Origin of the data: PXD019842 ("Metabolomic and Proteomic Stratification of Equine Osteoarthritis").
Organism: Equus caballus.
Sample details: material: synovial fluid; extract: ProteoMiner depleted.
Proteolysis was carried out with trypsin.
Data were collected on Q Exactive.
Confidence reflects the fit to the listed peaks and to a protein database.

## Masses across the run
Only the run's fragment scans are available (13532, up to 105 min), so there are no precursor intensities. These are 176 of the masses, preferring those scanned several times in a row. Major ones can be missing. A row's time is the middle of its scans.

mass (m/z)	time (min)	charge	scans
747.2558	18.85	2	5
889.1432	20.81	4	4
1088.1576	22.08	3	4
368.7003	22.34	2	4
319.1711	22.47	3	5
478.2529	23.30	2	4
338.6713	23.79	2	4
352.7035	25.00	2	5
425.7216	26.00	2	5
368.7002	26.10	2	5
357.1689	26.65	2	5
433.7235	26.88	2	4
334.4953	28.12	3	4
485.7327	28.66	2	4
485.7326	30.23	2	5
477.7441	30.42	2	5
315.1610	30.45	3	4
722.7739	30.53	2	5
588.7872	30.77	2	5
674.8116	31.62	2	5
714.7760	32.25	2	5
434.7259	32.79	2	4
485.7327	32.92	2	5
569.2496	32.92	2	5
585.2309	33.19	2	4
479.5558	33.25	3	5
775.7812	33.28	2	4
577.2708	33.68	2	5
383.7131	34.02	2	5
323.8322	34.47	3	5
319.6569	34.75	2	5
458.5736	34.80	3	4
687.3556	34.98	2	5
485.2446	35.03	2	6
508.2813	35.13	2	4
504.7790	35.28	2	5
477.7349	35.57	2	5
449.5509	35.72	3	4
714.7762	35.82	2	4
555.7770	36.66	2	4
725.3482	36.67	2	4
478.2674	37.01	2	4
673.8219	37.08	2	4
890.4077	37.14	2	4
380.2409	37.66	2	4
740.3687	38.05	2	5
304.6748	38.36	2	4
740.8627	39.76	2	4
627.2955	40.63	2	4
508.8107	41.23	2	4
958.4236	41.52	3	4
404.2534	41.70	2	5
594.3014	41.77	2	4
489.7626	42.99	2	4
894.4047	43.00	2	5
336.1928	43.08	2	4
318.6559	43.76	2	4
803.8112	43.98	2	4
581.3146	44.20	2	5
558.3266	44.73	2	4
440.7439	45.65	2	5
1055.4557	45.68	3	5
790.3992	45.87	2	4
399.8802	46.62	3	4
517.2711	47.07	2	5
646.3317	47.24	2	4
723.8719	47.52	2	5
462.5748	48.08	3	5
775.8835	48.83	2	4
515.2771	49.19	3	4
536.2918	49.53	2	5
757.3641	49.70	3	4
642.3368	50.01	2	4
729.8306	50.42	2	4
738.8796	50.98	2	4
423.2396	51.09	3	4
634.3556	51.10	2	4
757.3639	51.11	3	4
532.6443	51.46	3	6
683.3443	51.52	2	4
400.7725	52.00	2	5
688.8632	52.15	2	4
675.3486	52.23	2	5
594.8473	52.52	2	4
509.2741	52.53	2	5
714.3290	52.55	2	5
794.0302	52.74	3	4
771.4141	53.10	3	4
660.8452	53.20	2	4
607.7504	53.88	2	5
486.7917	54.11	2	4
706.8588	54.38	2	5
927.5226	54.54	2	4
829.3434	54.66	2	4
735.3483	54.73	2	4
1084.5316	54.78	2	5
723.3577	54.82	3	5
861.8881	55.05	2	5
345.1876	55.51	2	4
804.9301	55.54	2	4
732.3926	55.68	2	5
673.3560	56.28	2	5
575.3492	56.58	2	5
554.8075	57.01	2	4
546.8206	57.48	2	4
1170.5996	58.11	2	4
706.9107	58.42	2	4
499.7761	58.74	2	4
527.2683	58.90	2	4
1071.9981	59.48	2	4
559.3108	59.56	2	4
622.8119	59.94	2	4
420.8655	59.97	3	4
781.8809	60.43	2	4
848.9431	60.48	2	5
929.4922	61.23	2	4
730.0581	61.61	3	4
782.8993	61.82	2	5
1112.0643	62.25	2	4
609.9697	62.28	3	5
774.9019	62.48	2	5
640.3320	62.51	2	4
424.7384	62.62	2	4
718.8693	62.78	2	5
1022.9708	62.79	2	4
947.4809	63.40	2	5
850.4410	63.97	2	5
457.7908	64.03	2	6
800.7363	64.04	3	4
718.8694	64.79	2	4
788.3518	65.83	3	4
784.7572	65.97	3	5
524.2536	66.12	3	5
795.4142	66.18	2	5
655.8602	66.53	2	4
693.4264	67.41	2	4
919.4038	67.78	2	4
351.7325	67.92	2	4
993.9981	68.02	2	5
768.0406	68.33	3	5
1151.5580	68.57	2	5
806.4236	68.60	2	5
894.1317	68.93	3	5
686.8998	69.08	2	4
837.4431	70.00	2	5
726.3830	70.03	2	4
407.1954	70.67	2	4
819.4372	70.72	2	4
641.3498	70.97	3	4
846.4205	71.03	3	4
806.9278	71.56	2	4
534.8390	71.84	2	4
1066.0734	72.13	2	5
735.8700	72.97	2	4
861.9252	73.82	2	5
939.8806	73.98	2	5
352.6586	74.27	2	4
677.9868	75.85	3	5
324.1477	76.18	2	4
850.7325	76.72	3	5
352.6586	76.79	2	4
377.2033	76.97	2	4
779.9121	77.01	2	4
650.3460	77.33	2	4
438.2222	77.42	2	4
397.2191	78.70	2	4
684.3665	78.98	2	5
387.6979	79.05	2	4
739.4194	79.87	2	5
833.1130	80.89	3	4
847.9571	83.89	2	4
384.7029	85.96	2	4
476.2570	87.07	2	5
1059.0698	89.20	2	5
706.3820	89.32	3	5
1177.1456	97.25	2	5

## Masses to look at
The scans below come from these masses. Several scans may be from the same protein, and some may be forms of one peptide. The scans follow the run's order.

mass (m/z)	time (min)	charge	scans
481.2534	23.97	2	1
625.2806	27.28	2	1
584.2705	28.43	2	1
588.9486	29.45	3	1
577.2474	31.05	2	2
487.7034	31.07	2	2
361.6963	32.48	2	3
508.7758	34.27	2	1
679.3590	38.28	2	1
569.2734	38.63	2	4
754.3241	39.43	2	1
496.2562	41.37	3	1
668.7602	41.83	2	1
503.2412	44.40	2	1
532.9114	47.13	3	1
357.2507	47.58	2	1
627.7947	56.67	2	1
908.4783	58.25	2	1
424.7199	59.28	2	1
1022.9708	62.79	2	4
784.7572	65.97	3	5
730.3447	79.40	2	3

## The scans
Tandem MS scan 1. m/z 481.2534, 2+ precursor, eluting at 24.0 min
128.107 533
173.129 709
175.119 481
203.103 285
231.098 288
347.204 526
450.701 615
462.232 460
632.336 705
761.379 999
Proposed peptides:
1. VTEAVDATR | 99%
Matched peaks: 761.379 -> y7 | 173.129 -> a2 | 632.336 -> y6 | 347.204 -> y3 | 175.119 -> y1 | 462.232 -> y4 | 231.098 -> internal-TE | 203.103 -> internal-TE-CO

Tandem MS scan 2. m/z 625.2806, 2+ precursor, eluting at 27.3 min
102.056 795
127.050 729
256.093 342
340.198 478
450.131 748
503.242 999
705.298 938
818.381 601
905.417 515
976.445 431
Proposed peptides:
1. GSEASLSDC(cam)PAR | 90%
Matched peaks: 503.242 -> y4 | 705.298 -> y6 | 102.056 -> imm(E) | 127.050 -> b2-H2O | 818.381 -> y7 | 905.417 -> y8 | 976.445 -> y9 | 256.093 -> b3-H2O

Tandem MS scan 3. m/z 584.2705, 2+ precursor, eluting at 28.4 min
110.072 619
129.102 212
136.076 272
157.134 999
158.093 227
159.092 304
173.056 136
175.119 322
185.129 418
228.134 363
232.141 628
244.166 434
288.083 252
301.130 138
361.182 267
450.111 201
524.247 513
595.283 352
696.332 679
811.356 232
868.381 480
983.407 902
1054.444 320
Proposed peptides:
1. LADGPH(cam)GC(cam)AGR | 70%
Matched peaks: 157.134 -> a2 | 983.407 -> y9 | 232.141 -> y2 | 110.072 -> imm(H) | 868.381 -> y8 | 185.129 -> b2 | 175.119 -> y1 | 1054.444 -> y10 | 811.356 -> y7 | 158.093 -> y1-NH3 | 173.056 -> internal-DG

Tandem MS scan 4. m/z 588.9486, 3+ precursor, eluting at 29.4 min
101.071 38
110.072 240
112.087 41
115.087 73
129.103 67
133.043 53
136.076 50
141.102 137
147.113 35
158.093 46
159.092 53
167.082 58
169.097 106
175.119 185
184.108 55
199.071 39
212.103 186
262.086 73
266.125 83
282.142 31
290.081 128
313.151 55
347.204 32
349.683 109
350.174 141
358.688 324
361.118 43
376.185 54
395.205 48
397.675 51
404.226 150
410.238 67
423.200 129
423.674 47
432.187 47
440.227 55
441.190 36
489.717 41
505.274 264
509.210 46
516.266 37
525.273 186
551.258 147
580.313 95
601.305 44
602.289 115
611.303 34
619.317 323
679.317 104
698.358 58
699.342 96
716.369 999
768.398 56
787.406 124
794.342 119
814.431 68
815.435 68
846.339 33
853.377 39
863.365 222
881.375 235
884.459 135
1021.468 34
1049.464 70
Proposed peptides:
1. DGLHQQDSPAPNTGTAR | 99%
Matched peaks: 716.369 -> y7 | 358.688 -> y7++ | 619.317 -> y6 | 505.274 -> y5 | 110.072 -> imm(H) | 881.375 -> b8 | 863.365 -> b8-H2O | 212.103 -> b4++ | 175.119 -> y1 | 404.226 -> y4 | 551.258 -> b5 | 350.174 -> y7-NH3++ | 141.102 -> internal-PA-CO | 884.459 -> y9 | 423.200 -> b4 | 787.406 -> y8 | 794.342 -> b7 | 602.289 -> y6-NH3 | 349.683 -> y7-H2O++ | 169.097 -> internal-PA | 679.317 -> b6 | 699.342 -> y7-NH3 | 266.125 -> internal-HQ | 1049.464 -> b10 | 698.358 -> y7-H2O | 313.151 -> internal-PNT | 397.675 -> b7++ | 395.205 -> a4 | 432.187 -> b8-H2O++ | 509.210 -> internal-HQQD | 158.093 -> y1-NH3 | 601.305 -> y6-H2O | 489.717 -> b9++ | 112.087 -> imm(R-NH3) | 853.377 -> a8 | 101.071 -> imm(Q) | 441.190 -> b8++ | 1021.468 -> a10 | 347.204 -> y3

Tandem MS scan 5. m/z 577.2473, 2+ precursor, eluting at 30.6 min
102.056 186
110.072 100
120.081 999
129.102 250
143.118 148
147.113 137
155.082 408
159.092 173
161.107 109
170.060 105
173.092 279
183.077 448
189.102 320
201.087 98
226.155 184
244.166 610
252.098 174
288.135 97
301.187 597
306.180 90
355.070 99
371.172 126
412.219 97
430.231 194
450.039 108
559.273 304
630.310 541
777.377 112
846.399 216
Proposed peptides:
1. EAC(cam)FSEEGPK | 99%
Matched peaks: 120.081 -> imm(F) | 244.166 -> y2 | 301.187 -> y3 | 183.077 -> b2-H2O | 155.082 -> internal-GP | 559.273 -> y5 | 173.092 -> a2 | 129.102 -> y1-H2O | 430.231 -> y4 | 102.056 -> a1 | 226.155 -> y2-H2O | 147.113 -> y1 | 201.087 -> b2 | 412.219 -> y4-H2O

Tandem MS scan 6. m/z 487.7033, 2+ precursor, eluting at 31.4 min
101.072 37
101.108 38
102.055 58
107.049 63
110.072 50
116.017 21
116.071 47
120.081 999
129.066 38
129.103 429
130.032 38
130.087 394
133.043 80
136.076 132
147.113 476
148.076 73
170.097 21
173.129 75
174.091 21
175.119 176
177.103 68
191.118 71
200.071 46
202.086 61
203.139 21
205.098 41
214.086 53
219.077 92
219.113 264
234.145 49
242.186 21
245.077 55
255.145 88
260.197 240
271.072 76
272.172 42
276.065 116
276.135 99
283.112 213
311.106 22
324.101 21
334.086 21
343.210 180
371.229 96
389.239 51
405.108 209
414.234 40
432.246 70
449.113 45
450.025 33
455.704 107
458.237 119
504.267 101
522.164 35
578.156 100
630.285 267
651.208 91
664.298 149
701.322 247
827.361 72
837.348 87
Proposed peptides:
1. M(ox)YC(cam)DELK | 99%
Matched peaks: 147.113 -> y1 | 129.103 -> y1-H2O | 130.087 -> y1-NH3 | 260.197 -> y2 | 283.112 -> a2 | 405.108 -> internal-C(cam)DE | 664.298 -> y5 | 136.076 -> imm(Y) | 455.704 -> precursor-CH4SO++ | 504.267 -> y4 | 371.229 -> y3-H2O | 651.208 -> b5-CH4SO | 133.043 -> imm(C(cam)) | 827.361 -> y6 | 102.055 -> imm(E) | 389.239 -> y3 | 101.108 -> imm(K) | 522.164 -> b4-CH4SO | 311.106 -> b2 | 242.186 -> y2-H2O

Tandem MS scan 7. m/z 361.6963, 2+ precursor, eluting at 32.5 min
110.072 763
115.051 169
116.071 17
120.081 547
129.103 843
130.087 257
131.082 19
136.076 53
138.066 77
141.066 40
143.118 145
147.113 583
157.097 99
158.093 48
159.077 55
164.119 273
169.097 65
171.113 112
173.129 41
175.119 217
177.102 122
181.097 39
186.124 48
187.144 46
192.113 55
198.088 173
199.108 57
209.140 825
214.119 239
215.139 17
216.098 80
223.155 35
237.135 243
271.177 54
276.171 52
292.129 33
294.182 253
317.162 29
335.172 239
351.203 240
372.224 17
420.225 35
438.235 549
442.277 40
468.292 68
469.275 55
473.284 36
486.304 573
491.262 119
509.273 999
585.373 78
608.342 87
Proposed peptides:
1. GGVASGFK | 99%
Matched peaks: 509.273 -> y5 | 129.103 -> y1-H2O | 147.113 -> y1 | 438.235 -> y4 | 120.081 -> imm(F) | 130.087 -> y1-NH3 | 294.182 -> y2 | 351.203 -> y3 | 214.119 -> b3 | 198.088 -> internal-ASG-H2O | 115.051 -> b2 | 143.118 -> internal-VA-CO | 491.262 -> y5-H2O | 171.113 -> internal-VA | 157.097 -> internal-GV | 608.342 -> y6 | 216.098 -> internal-ASG | 159.077 -> internal-AS | 276.171 -> y2-H2O | 186.124 -> a3 | 141.066 -> internal-AS-H2O | 420.225 -> y4-H2O | 292.129 -> internal-SGF | 131.082 -> internal-AS-CO

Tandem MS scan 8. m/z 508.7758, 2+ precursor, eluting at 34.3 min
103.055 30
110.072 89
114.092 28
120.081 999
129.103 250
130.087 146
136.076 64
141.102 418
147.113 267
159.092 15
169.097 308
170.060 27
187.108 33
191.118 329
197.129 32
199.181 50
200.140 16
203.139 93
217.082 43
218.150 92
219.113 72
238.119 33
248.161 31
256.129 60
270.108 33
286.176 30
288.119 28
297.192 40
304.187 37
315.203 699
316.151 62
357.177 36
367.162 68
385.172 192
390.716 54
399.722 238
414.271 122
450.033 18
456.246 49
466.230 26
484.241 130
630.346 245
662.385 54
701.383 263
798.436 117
Proposed peptides:
1. FAPASEVPAK | 99%
Matched peaks: 120.081 -> imm(F) | 315.203 -> y3 | 141.102 -> internal-AP-CO | 191.118 -> a2 | 169.097 -> internal-AP | 147.113 -> y1 | 701.383 -> y7 | 129.103 -> y1-H2O | 630.346 -> y6 | 399.722 -> y8++ | 385.172 -> internal-PASE | 130.087 -> y1-NH3 | 484.241 -> internal-PASEV | 414.271 -> y4 | 798.436 -> y8 | 218.150 -> y2 | 219.113 -> b2 | 316.151 -> internal-SEV | 256.129 -> internal-PAS | 390.716 -> y8-H2O++ | 217.082 -> internal-SE | 297.192 -> y3-H2O | 270.108 -> internal-ASE-H2O | 238.119 -> internal-PAS-H2O | 197.129 -> internal-VP | 288.119 -> internal-ASE | 200.140 -> y2-H2O

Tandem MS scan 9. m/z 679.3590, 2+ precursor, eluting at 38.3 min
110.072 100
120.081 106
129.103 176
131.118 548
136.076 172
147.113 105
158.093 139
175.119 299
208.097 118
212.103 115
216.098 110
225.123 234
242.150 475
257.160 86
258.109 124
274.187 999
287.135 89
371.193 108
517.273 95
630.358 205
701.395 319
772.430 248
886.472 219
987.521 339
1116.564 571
Proposed peptides:
1. LQETNAALQDVR | 99%
Matched peaks: 274.187 -> y2 | 1116.564 -> y10 | 242.150 -> b2 | 987.521 -> y9 | 701.395 -> y6 | 175.119 -> y1 | 772.430 -> y7 | 225.123 -> b2-NH3 | 886.472 -> y8 | 630.358 -> y5 | 158.093 -> y1-NH3 | 258.109 -> internal-QE | 216.098 -> internal-TN | 371.193 -> b3 | 517.273 -> y4 | 287.135 -> internal-TNA | 257.160 -> y2-NH3

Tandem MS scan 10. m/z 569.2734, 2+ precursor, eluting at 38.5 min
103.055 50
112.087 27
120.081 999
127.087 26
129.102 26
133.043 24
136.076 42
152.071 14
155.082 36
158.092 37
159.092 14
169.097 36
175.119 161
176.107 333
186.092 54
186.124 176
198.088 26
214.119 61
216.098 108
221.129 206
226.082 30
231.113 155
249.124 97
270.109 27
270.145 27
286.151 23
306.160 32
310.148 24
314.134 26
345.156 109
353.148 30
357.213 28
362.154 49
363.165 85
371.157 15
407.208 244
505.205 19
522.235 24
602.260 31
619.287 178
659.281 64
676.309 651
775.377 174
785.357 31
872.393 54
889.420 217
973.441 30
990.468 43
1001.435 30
Proposed peptides:
1. FTNVGPDTMR | 99%
Matched peaks: 120.081 -> imm(F) | 676.309 -> y6 | 407.208 -> y3 | 889.420 -> y8 | 221.129 -> a2 | 619.287 -> y5 | 186.124 -> internal-NV-CO | 775.377 -> y7 | 175.119 -> y1 | 231.113 -> b2-H2O | 345.156 -> b3-H2O | 216.098 -> internal-TN | 249.124 -> b2 | 363.165 -> b3 | 659.281 -> y6-NH3 | 214.119 -> internal-NV | 872.393 -> y8-NH3 | 990.468 -> y9 | 158.092 -> y1-NH3 | 155.082 -> internal-GP | 306.160 -> y2 | 602.260 -> y5-NH3 | 973.441 -> y9-NH3 | 112.087 -> imm(R-NH3) | 270.109 -> internal-GPD | 198.088 -> internal-TN-H2O | 314.134 -> internal-PDT | 127.087 -> internal-GP-CO | 310.148 -> y5++ | 522.235 -> y4 | 505.205 -> y4-NH3 | 371.157 -> internal-GPDT

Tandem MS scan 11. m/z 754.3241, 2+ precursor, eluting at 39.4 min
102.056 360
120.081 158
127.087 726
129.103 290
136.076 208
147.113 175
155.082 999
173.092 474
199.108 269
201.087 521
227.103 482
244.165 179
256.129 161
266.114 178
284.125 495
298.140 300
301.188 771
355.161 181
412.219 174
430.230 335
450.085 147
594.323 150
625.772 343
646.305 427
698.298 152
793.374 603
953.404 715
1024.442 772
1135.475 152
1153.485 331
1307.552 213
Relative to scan 5, the neutral mass is about 354.15 Da heavier. Recurring here: that scan's y1, y2, y3 and y4.
Proposed peptides:
1. AEGPEAC(cam)FSEEGPK | 99%
Matched peaks: 155.082 -> internal-GP | 1024.442 -> y9 | 301.188 -> y3 | 127.087 -> internal-GP-CO | 953.404 -> y8 | 793.374 -> y7 | 201.087 -> b2 | 284.125 -> internal-EGP | 227.103 -> internal-PE | 173.092 -> a2 | 646.305 -> y6 | 102.056 -> imm(E) | 625.772 -> y11++ | 430.230 -> y4 | 1153.485 -> y10 | 298.140 -> internal-PEA | 129.103 -> y1-H2O | 199.108 -> internal-PE-CO | 1307.552 -> y12 | 355.161 -> b4 | 244.165 -> y2 | 266.114 -> internal-EGP-H2O | 147.113 -> y1 | 412.219 -> y4-H2O | 120.081 -> imm(F) | 1135.475 -> y10-H2O

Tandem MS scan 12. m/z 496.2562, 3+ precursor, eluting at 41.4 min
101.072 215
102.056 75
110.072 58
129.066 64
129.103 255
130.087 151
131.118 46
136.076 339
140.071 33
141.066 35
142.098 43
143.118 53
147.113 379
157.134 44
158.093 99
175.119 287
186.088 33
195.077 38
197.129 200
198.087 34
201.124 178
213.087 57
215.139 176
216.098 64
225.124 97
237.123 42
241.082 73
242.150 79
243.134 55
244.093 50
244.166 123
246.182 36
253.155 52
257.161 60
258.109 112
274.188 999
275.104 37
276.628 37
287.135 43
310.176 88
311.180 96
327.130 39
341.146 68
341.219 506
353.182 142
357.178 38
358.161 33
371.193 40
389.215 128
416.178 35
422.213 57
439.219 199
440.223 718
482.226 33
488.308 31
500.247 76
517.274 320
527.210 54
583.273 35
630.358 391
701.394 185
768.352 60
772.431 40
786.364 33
Relative to scan 9, this peptide measures about 129.04 Da heavier. Shared peaks include that scan's y1, y2, y4, y5, y6 and y7. Shifted by that mass: scan 9's b2 to 371.193 (b3 here).
Proposed peptides:
1. ELQETNAALQDVR | 99%
Matched peaks: 274.188 -> y2 | 630.358 -> y5 | 517.274 -> y4 | 175.119 -> y1 | 101.072 -> imm(Q) | 701.394 -> y6 | 215.139 -> a2 | 353.182 -> b3-H2O | 389.215 -> y3 | 258.109 -> internal-QE | 158.093 -> y1-NH3 | 225.124 -> b2-H2O | 242.150 -> internal-LQ | 500.247 -> y4-NH3 | 102.056 -> a1 | 216.098 -> internal-TN | 768.352 -> b7-H2O | 257.161 -> y2-NH3 | 243.134 -> b2 | 244.093 -> internal-QD | 287.135 -> internal-TNA | 772.431 -> y7 | 371.193 -> b3 | 357.178 -> internal-LQD | 416.178 -> internal-ETNA | 583.273 -> b5-H2O | 198.087 -> internal-TN-H2O | 482.226 -> b4-H2O | 186.088 -> internal-NA | 786.364 -> b7

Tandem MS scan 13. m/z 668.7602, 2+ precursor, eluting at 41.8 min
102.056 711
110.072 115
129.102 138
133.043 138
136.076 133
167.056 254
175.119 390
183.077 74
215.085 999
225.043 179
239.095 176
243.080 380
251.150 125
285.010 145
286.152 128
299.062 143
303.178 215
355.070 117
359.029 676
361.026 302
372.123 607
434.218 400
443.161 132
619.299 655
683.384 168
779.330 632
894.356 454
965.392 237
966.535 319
Proposed peptides:
1. C(pyrocam)VEADC(cam)GQMQR | 75%
Matched peaks: 215.085 -> a2 | 102.056 -> imm(E) | 619.299 -> y5 | 779.330 -> y6 | 372.123 -> b3 | 894.356 -> y7 | 434.218 -> y3 | 175.119 -> y1 | 243.080 -> b2 | 965.392 -> y8 | 303.178 -> y2 | 133.043 -> imm(C(cam)) | 443.161 -> b4 | 286.152 -> y2-NH3

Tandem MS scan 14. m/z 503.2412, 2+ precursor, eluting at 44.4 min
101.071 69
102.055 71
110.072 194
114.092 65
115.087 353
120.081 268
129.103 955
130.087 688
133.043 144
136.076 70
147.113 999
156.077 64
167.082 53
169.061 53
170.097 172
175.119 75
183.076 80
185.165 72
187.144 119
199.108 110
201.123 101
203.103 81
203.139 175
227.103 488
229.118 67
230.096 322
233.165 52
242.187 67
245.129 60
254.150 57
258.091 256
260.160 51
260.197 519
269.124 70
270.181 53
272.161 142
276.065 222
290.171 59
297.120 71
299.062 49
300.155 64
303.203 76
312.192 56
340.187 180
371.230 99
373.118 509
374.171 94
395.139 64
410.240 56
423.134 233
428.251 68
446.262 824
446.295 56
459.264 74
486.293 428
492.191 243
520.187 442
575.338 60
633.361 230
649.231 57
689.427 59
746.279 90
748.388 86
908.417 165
Proposed peptides: unidentified

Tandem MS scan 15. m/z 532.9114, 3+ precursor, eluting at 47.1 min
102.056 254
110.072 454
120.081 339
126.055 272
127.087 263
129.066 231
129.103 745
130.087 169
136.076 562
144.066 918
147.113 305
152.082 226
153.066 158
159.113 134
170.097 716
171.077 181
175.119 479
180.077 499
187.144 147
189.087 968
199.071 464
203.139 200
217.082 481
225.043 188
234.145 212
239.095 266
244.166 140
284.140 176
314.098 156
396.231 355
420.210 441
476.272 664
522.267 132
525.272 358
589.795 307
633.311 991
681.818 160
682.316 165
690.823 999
Proposed peptides:
1. DTDSEEEIREAFR | 99%
Matched peaks: 690.823 -> y11++ | 633.311 -> y10++ | 189.087 -> a2 | 217.082 -> b2 | 175.119 -> y1 | 199.071 -> b2-H2O | 525.272 -> y8++ | 396.231 -> y6++ | 120.081 -> imm(F) | 589.795 -> y9++ | 102.056 -> imm(E) | 682.316 -> y11-NH3++ | 681.818 -> y11-H2O++ | 314.098 -> b3-H2O | 522.267 -> y4

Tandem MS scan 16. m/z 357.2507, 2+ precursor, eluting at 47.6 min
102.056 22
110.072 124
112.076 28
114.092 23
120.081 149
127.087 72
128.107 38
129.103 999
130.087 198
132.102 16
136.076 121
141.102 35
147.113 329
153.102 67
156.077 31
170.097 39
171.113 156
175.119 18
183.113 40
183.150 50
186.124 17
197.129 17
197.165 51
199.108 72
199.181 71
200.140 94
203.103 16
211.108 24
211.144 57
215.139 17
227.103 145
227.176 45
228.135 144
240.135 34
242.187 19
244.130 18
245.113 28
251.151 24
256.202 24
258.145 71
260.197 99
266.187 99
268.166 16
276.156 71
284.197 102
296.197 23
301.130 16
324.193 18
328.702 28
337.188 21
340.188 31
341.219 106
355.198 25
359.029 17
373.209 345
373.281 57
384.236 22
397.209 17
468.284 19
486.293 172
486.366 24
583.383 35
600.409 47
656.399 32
Proposed peptides:
1. LGGIILK | 99%
Matched peaks: 129.103 -> y1-H2O | 147.113 -> y1 | 130.087 -> y1-NH3 | 171.113 -> b2 | 228.135 -> b3 | 341.219 -> b4 | 284.197 -> internal-GII | 260.197 -> y2 | 200.140 -> a3 | 153.102 -> b2-H2O | 373.281 -> y3 | 600.409 -> y6 | 583.383 -> y6-NH3 | 486.366 -> y4 | 242.187 -> y2-H2O

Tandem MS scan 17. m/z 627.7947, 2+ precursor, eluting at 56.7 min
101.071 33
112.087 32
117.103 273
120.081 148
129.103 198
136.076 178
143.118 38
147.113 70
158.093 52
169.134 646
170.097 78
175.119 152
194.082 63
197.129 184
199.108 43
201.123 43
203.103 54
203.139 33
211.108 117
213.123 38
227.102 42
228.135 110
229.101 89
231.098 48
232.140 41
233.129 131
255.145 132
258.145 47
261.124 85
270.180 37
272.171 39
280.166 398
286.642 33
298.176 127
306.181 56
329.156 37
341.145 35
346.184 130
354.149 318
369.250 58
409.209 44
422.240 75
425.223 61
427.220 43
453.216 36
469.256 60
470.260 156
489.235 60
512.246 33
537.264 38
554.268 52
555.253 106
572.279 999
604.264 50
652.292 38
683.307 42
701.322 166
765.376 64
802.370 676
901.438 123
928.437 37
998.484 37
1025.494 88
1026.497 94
Proposed peptides:
1. C(pyrocam)LPVTEPENGR | 75%
Matched peaks: 572.279 -> y5 | 802.370 -> y7 | 169.134 -> internal-PV-CO | 280.166 -> internal-PVT-H2O | 354.149 -> b3 | 197.129 -> internal-PV | 701.322 -> y6 | 175.119 -> y1 | 346.184 -> y3 | 298.176 -> internal-PVT | 901.438 -> y8 | 555.253 -> y5-NH3 | 229.101 -> a2 | 425.223 -> a4 | 203.103 -> internal-TE-CO | 158.093 -> y1-NH3 | 554.268 -> b5 | 231.098 -> internal-TE | 427.220 -> internal-PVTE | 201.123 -> internal-VT | 199.108 -> internal-EP-CO | 227.102 -> internal-EP | 683.307 -> b6 | 232.140 -> y2 | 329.156 -> y3-NH3 | 998.484 -> y9 | 453.216 -> b4 | 341.145 -> internal-PEN | 286.642 -> y5++ | 112.087 -> imm(R-NH3)

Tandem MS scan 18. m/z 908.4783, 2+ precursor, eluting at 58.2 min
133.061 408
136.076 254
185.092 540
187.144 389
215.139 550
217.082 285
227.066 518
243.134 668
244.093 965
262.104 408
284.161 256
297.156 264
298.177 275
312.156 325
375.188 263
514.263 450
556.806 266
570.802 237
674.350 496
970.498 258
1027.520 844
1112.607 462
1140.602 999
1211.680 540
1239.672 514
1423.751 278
Proposed peptides:
1. DTLTSRPAQGIVTTLEN | 99%
Matched peaks: 1140.602 -> b11 | 244.093 -> y2-H2O | 1027.520 -> b10 | 243.134 -> internal-LE | 215.139 -> internal-TL | 1211.680 -> a12 | 1239.672 -> b12 | 674.350 -> b6 | 1112.607 -> a11 | 514.263 -> b10++ | 133.061 -> y1 | 262.104 -> y2 | 187.144 -> internal-TL-CO | 312.156 -> b3-H2O | 217.082 -> b2 | 1423.751 -> b14-H2O | 297.156 -> internal-PAQ | 375.188 -> y3 | 970.498 -> b9 | 570.802 -> b11++

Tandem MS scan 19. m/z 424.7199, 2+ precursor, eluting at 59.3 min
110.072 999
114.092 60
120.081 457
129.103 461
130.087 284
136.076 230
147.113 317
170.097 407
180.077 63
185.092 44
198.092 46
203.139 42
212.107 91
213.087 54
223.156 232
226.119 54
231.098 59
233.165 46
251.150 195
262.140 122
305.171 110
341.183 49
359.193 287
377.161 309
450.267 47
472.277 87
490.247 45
Proposed peptides:
1. RMALDDK | 95%
Matched peaks: 129.103 -> y1-H2O | 147.113 -> y1 | 377.161 -> y3 | 359.193 -> b3 | 130.087 -> y1-NH3 | 262.140 -> y2 | 472.277 -> b4 | 490.247 -> y4

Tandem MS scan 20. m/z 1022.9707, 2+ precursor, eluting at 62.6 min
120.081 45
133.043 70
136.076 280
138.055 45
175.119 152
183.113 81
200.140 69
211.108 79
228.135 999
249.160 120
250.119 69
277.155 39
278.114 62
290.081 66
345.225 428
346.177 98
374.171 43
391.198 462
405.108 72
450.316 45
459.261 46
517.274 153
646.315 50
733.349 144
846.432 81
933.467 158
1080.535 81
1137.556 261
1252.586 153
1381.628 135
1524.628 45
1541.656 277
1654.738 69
Proposed peptides:
1. LNYIC(cam)EDGFSLSEGDGIR | 99%
Matched peaks: 228.135 -> b2 | 391.198 -> b3 | 345.225 -> y3 | 136.076 -> imm(Y) | 1541.656 -> y14 | 1137.556 -> y11 | 933.467 -> y9 | 517.274 -> y5 | 1252.586 -> y12 | 175.119 -> y1 | 733.349 -> y7 | 1381.628 -> y13 | 249.160 -> internal-YI-CO | 846.432 -> y8 | 1080.535 -> y10 | 211.108 -> b2-NH3 | 405.108 -> internal-C(cam)ED | 133.043 -> imm(C(cam)) | 200.140 -> a2 | 250.119 -> internal-NY-CO | 1654.738 -> y15 | 290.081 -> internal-C(cam)E | 278.114 -> internal-NY | 646.315 -> y6 | 120.081 -> imm(F) | 1524.628 -> y14-NH3 | 374.171 -> b3-NH3 | 277.155 -> internal-YI

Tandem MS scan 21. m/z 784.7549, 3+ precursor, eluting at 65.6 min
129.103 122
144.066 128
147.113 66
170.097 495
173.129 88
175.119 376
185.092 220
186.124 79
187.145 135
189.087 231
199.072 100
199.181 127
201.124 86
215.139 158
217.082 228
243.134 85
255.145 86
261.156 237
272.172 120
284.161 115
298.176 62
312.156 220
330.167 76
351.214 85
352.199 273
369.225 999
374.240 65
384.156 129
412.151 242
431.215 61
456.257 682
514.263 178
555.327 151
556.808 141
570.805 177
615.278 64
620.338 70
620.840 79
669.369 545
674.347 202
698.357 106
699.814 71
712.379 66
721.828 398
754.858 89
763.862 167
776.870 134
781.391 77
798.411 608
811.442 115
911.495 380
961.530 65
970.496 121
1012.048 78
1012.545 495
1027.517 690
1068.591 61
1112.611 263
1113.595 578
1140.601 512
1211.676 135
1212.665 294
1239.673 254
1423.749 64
Against scan 18, the neutral mass is about 536.30 Da heavier. Shared peaks include that scan's b2, b6, b9, b10, b10++, b11, b11++ and b12. Shifted by that mass: scan 18's y1 to 669.369 (y6 here), y2 to 798.411 (y7 here), y3 to 911.495 (y8 here).
Proposed peptides:
1. DTLTSRPAQGIVTTLENVSPPR | 99%
Matched peaks: 369.225 -> y3 | 1027.517 -> b10 | 456.257 -> y4 | 798.411 -> y7 | 1113.595 -> y10 | 669.369 -> y6 | 1140.601 -> b11 | 1012.545 -> y9 | 911.495 -> y8 | 175.119 -> y1 | 1212.665 -> y11 | 352.199 -> y3-NH3 | 1112.611 -> a11 | 1239.673 -> b12 | 189.087 -> a2 | 217.082 -> b2 | 185.092 -> internal-SP | 312.156 -> b3-H2O | 674.347 -> b6 | 514.263 -> b10++ | 570.805 -> b11++ | 215.139 -> internal-TL | 555.327 -> y5 | 187.145 -> internal-TL-CO | 1211.676 -> a12 | 970.496 -> b9 | 272.172 -> y2 | 284.161 -> internal-VSP | 199.072 -> b2-H2O | 173.129 -> internal-VT-CO | 255.145 -> y2-NH3 | 201.124 -> internal-VT | 351.214 -> y3-H2O | 243.134 -> internal-LE | 620.840 -> b12++ isotope | 1012.048 -> y19++ | 781.391 -> y7-NH3 | 330.167 -> b3 | 620.338 -> b12++ | 712.379 -> b14-H2O++ | 961.530 -> y18++ | 1423.749 -> b14-H2O | 1068.591 -> y20++ | 431.215 -> b4

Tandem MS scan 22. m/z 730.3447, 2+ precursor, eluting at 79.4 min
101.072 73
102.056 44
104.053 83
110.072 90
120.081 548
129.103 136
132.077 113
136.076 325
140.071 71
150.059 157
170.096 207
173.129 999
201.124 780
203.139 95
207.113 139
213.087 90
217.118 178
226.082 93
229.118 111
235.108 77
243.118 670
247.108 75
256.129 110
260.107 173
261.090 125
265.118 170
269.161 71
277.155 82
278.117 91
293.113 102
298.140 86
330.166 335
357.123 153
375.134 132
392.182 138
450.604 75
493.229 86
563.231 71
Proposed peptides:
1. SLEYLDLSFNQM | 85%
Matched peaks: 173.129 -> a2 | 201.124 -> b2 | 120.081 -> imm(F) | 330.166 -> b3 | 136.076 -> imm(Y) | 260.107 -> y2-H2O | 265.118 -> internal-EY-CO | 150.059 -> y1 | 207.113 -> internal-SF-CO | 392.182 -> internal-YLD | 375.134 -> y3-NH3 | 261.090 -> y2-NH3 | 229.118 -> internal-LD | 293.113 -> internal-EY | 278.117 -> y2 | 493.229 -> b4 | 104.053 -> imm(M) | 277.155 -> internal-YL | 235.108 -> internal-SF | 101.072 -> imm(Q) | 102.056 -> imm(E)

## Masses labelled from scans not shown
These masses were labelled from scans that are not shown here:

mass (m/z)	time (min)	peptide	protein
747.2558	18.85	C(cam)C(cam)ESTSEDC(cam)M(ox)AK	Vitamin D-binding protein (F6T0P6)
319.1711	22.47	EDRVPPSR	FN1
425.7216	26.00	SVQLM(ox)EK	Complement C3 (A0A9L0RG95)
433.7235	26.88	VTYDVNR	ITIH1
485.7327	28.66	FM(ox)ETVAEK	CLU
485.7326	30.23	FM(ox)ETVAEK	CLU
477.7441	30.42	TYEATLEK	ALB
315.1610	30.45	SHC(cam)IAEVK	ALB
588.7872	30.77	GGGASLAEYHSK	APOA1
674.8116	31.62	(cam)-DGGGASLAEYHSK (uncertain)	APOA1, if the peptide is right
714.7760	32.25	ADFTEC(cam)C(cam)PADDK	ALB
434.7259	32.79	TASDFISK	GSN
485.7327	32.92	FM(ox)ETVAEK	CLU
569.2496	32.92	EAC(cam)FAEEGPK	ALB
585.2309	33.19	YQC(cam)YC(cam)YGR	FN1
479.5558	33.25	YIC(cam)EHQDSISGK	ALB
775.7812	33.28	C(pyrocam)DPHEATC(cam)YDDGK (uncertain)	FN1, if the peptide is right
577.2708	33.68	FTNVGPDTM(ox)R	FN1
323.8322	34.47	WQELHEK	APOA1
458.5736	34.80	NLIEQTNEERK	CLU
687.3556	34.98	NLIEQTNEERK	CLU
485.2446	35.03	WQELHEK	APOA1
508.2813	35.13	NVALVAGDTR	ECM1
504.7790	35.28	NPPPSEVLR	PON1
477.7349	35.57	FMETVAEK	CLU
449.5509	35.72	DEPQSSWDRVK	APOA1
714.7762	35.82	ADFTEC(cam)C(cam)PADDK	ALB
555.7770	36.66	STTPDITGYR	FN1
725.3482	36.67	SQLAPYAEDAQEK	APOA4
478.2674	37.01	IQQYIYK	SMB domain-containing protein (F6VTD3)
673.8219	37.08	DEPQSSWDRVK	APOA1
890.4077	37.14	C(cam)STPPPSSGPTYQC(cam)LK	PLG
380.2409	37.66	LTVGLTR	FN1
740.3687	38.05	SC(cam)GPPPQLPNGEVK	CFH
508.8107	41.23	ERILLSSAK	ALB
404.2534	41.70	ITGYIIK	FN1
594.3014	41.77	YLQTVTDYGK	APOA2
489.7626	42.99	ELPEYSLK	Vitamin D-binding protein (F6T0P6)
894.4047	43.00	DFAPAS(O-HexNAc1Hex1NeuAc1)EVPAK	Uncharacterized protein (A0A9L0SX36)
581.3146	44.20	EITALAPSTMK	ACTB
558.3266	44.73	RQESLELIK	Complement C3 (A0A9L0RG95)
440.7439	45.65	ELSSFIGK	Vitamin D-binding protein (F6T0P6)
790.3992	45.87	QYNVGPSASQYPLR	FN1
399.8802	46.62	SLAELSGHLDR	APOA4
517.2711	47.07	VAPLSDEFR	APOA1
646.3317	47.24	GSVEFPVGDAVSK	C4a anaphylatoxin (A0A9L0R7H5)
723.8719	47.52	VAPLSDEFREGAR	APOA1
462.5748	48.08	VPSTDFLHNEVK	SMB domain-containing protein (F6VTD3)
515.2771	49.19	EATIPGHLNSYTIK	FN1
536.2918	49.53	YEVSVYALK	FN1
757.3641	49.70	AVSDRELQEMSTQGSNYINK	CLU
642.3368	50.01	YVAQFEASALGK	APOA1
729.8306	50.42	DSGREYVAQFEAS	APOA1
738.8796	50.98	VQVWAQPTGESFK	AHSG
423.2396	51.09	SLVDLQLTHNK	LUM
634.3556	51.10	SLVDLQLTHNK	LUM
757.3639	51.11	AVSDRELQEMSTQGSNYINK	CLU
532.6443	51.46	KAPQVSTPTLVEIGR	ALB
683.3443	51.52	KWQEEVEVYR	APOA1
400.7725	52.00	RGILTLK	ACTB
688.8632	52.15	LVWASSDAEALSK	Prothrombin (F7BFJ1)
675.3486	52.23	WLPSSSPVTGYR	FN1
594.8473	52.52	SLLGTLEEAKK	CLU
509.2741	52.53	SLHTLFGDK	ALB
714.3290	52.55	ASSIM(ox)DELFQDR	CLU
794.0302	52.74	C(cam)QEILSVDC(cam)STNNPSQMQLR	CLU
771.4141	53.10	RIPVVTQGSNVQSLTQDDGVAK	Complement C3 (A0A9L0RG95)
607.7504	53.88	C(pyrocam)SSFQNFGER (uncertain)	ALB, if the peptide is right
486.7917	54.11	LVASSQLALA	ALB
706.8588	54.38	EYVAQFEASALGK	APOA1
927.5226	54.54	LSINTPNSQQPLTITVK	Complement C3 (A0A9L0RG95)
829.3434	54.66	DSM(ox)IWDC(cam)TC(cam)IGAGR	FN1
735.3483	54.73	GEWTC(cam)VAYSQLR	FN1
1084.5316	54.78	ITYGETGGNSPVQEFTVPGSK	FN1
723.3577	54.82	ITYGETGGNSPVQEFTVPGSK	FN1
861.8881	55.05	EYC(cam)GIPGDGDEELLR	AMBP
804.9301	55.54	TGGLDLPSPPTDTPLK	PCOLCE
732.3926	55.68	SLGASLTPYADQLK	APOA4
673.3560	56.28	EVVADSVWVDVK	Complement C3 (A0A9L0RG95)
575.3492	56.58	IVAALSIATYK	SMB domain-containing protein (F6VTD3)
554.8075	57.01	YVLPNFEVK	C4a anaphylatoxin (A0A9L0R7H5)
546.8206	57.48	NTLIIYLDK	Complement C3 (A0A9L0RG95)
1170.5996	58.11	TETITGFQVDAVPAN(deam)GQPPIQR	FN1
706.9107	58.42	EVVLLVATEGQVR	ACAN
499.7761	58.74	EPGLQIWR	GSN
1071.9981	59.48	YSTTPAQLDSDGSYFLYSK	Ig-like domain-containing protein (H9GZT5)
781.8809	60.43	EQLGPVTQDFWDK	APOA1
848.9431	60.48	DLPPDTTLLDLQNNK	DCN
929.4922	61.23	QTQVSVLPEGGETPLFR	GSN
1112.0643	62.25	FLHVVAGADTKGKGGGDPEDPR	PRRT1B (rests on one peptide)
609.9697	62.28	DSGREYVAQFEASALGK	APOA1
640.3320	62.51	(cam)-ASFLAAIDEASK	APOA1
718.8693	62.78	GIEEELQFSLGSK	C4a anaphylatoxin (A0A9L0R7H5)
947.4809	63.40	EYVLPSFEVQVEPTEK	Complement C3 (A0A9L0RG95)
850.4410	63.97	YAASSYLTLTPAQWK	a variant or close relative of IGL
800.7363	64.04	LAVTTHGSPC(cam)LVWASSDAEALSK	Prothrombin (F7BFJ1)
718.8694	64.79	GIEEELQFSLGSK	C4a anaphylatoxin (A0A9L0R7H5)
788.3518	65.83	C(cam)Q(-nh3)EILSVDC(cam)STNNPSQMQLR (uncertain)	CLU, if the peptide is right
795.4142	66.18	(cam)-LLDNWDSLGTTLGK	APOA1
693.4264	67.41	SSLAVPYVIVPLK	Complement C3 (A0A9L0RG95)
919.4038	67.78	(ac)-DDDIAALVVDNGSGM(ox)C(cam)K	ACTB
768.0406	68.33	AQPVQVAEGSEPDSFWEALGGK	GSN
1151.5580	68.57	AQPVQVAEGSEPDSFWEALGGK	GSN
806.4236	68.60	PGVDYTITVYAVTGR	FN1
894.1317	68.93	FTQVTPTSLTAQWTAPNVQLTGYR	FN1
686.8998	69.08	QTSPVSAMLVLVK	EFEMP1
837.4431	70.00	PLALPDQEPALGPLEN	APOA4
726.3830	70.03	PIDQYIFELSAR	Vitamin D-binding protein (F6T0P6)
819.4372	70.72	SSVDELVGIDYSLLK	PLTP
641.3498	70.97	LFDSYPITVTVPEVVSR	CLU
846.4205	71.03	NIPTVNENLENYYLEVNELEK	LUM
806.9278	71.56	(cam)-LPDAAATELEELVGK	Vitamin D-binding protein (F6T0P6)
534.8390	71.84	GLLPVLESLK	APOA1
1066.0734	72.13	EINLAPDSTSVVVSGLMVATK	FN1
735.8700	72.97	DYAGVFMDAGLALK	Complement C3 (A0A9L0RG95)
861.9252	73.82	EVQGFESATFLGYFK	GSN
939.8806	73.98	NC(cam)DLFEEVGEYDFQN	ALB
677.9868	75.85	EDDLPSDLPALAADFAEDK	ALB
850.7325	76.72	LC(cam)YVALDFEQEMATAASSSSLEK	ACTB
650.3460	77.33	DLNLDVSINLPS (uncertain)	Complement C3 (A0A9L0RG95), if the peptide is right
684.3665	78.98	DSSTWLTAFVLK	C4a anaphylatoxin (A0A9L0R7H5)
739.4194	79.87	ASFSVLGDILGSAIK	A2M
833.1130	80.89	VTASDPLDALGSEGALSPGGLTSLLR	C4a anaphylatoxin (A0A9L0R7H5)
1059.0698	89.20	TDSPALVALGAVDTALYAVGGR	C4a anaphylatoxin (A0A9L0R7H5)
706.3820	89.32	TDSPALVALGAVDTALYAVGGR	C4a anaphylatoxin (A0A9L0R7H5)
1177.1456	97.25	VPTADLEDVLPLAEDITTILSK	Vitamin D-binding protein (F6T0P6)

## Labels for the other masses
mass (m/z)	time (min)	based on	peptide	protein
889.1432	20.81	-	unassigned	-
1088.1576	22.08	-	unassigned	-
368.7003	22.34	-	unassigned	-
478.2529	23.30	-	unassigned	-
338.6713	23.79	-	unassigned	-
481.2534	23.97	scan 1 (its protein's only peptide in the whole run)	VTEAVDATR	PLIN3 (rests on one peptide)
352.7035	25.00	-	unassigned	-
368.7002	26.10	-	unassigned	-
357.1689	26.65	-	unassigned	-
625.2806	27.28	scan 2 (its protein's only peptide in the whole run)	GSEASLSDC(cam)PAR	SSC5D (rests on one peptide)
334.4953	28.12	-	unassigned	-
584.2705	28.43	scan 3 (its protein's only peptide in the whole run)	LADGPH(cam)GC(cam)AGR (uncertain)	SSC5D, if the peptide is right (rests on one peptide)
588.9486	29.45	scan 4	DGLHQQDSPAPNTGTAR	Complement C5 (A0A9L0RMF3)
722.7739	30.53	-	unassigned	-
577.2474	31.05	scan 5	EAC(cam)FSEEGPK	AFM
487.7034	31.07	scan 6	M(ox)YC(cam)DELK	LUM
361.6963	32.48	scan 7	GGVASGFK	GSN
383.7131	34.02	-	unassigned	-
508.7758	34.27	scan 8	FAPASEVPAK	Uncharacterized protein (A0A9L0SX36)
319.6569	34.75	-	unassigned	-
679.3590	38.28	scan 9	LQETNAALQDVR	COMP
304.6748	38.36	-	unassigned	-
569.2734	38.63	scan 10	FTNVGPDTMR	FN1
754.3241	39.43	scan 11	AEGPEAC(cam)FSEEGPK	AFM
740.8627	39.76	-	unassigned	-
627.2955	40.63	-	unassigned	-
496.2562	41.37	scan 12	ELQETNAALQDVR	COMP
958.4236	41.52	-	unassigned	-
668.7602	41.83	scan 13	C(pyrocam)VEADC(cam)GQMQR (uncertain)	Complement C5 (A0A9L0RMF3), if the peptide is right
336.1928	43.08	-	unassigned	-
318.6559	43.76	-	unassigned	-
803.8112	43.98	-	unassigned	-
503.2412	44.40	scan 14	unassigned	-
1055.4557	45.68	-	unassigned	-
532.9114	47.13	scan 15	DTDSEEEIREAFR	CALM1
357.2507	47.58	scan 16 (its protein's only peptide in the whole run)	LGGIILK	SACS (rests on one peptide)
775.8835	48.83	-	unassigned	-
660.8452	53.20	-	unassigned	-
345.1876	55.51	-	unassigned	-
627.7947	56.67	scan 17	C(pyrocam)LPVTEPENGR (uncertain)	CFH, if the peptide is right
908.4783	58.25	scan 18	DTLTSRPAQGIVTTLEN	FN1
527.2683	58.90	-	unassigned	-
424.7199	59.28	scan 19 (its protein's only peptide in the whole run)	RMALDDK	RAD51AP1 (rests on one peptide)
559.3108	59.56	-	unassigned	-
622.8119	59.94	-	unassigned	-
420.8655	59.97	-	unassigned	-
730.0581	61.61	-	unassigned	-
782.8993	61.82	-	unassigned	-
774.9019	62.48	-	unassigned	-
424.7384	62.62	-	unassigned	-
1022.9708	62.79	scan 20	LNYIC(cam)EDGFSLSEGDGIR	CFH
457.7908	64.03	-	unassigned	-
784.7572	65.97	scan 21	DTLTSRPAQGIVTTLENVSPPR	FN1
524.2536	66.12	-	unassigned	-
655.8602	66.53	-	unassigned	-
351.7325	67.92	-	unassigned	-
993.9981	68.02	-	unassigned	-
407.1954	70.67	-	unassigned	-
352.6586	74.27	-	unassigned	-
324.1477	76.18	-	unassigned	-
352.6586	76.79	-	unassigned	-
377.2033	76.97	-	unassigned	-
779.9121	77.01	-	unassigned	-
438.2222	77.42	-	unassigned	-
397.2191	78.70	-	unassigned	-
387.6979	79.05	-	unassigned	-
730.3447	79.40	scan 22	SLEYLDLSFNQM	LUM
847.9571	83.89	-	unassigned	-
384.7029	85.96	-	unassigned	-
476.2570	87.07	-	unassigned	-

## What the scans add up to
- Scans 5 and 11: 2 peptides of Afamin (AFM, F7B3I5). These scans cover residues 583-596 of its 604 residues.
- Scans 6 and 22: 2 peptides of Lumican (LUM, A0A9L0T021). These scans cover residues 67-73 and 201-212 of its 354 residues.
- Scans 9 and 12: 2 peptides of Cartilage oligomeric matrix protein (COMP, F6U3D3). These scans cover residues 42-54 of its 761 residues.
- Scans 10, 18 and 21: 3 peptides of Fibronectin (FN1, Q28377). These scans cover residues 1366-1375 and 1888-1909 of its 2477 residues.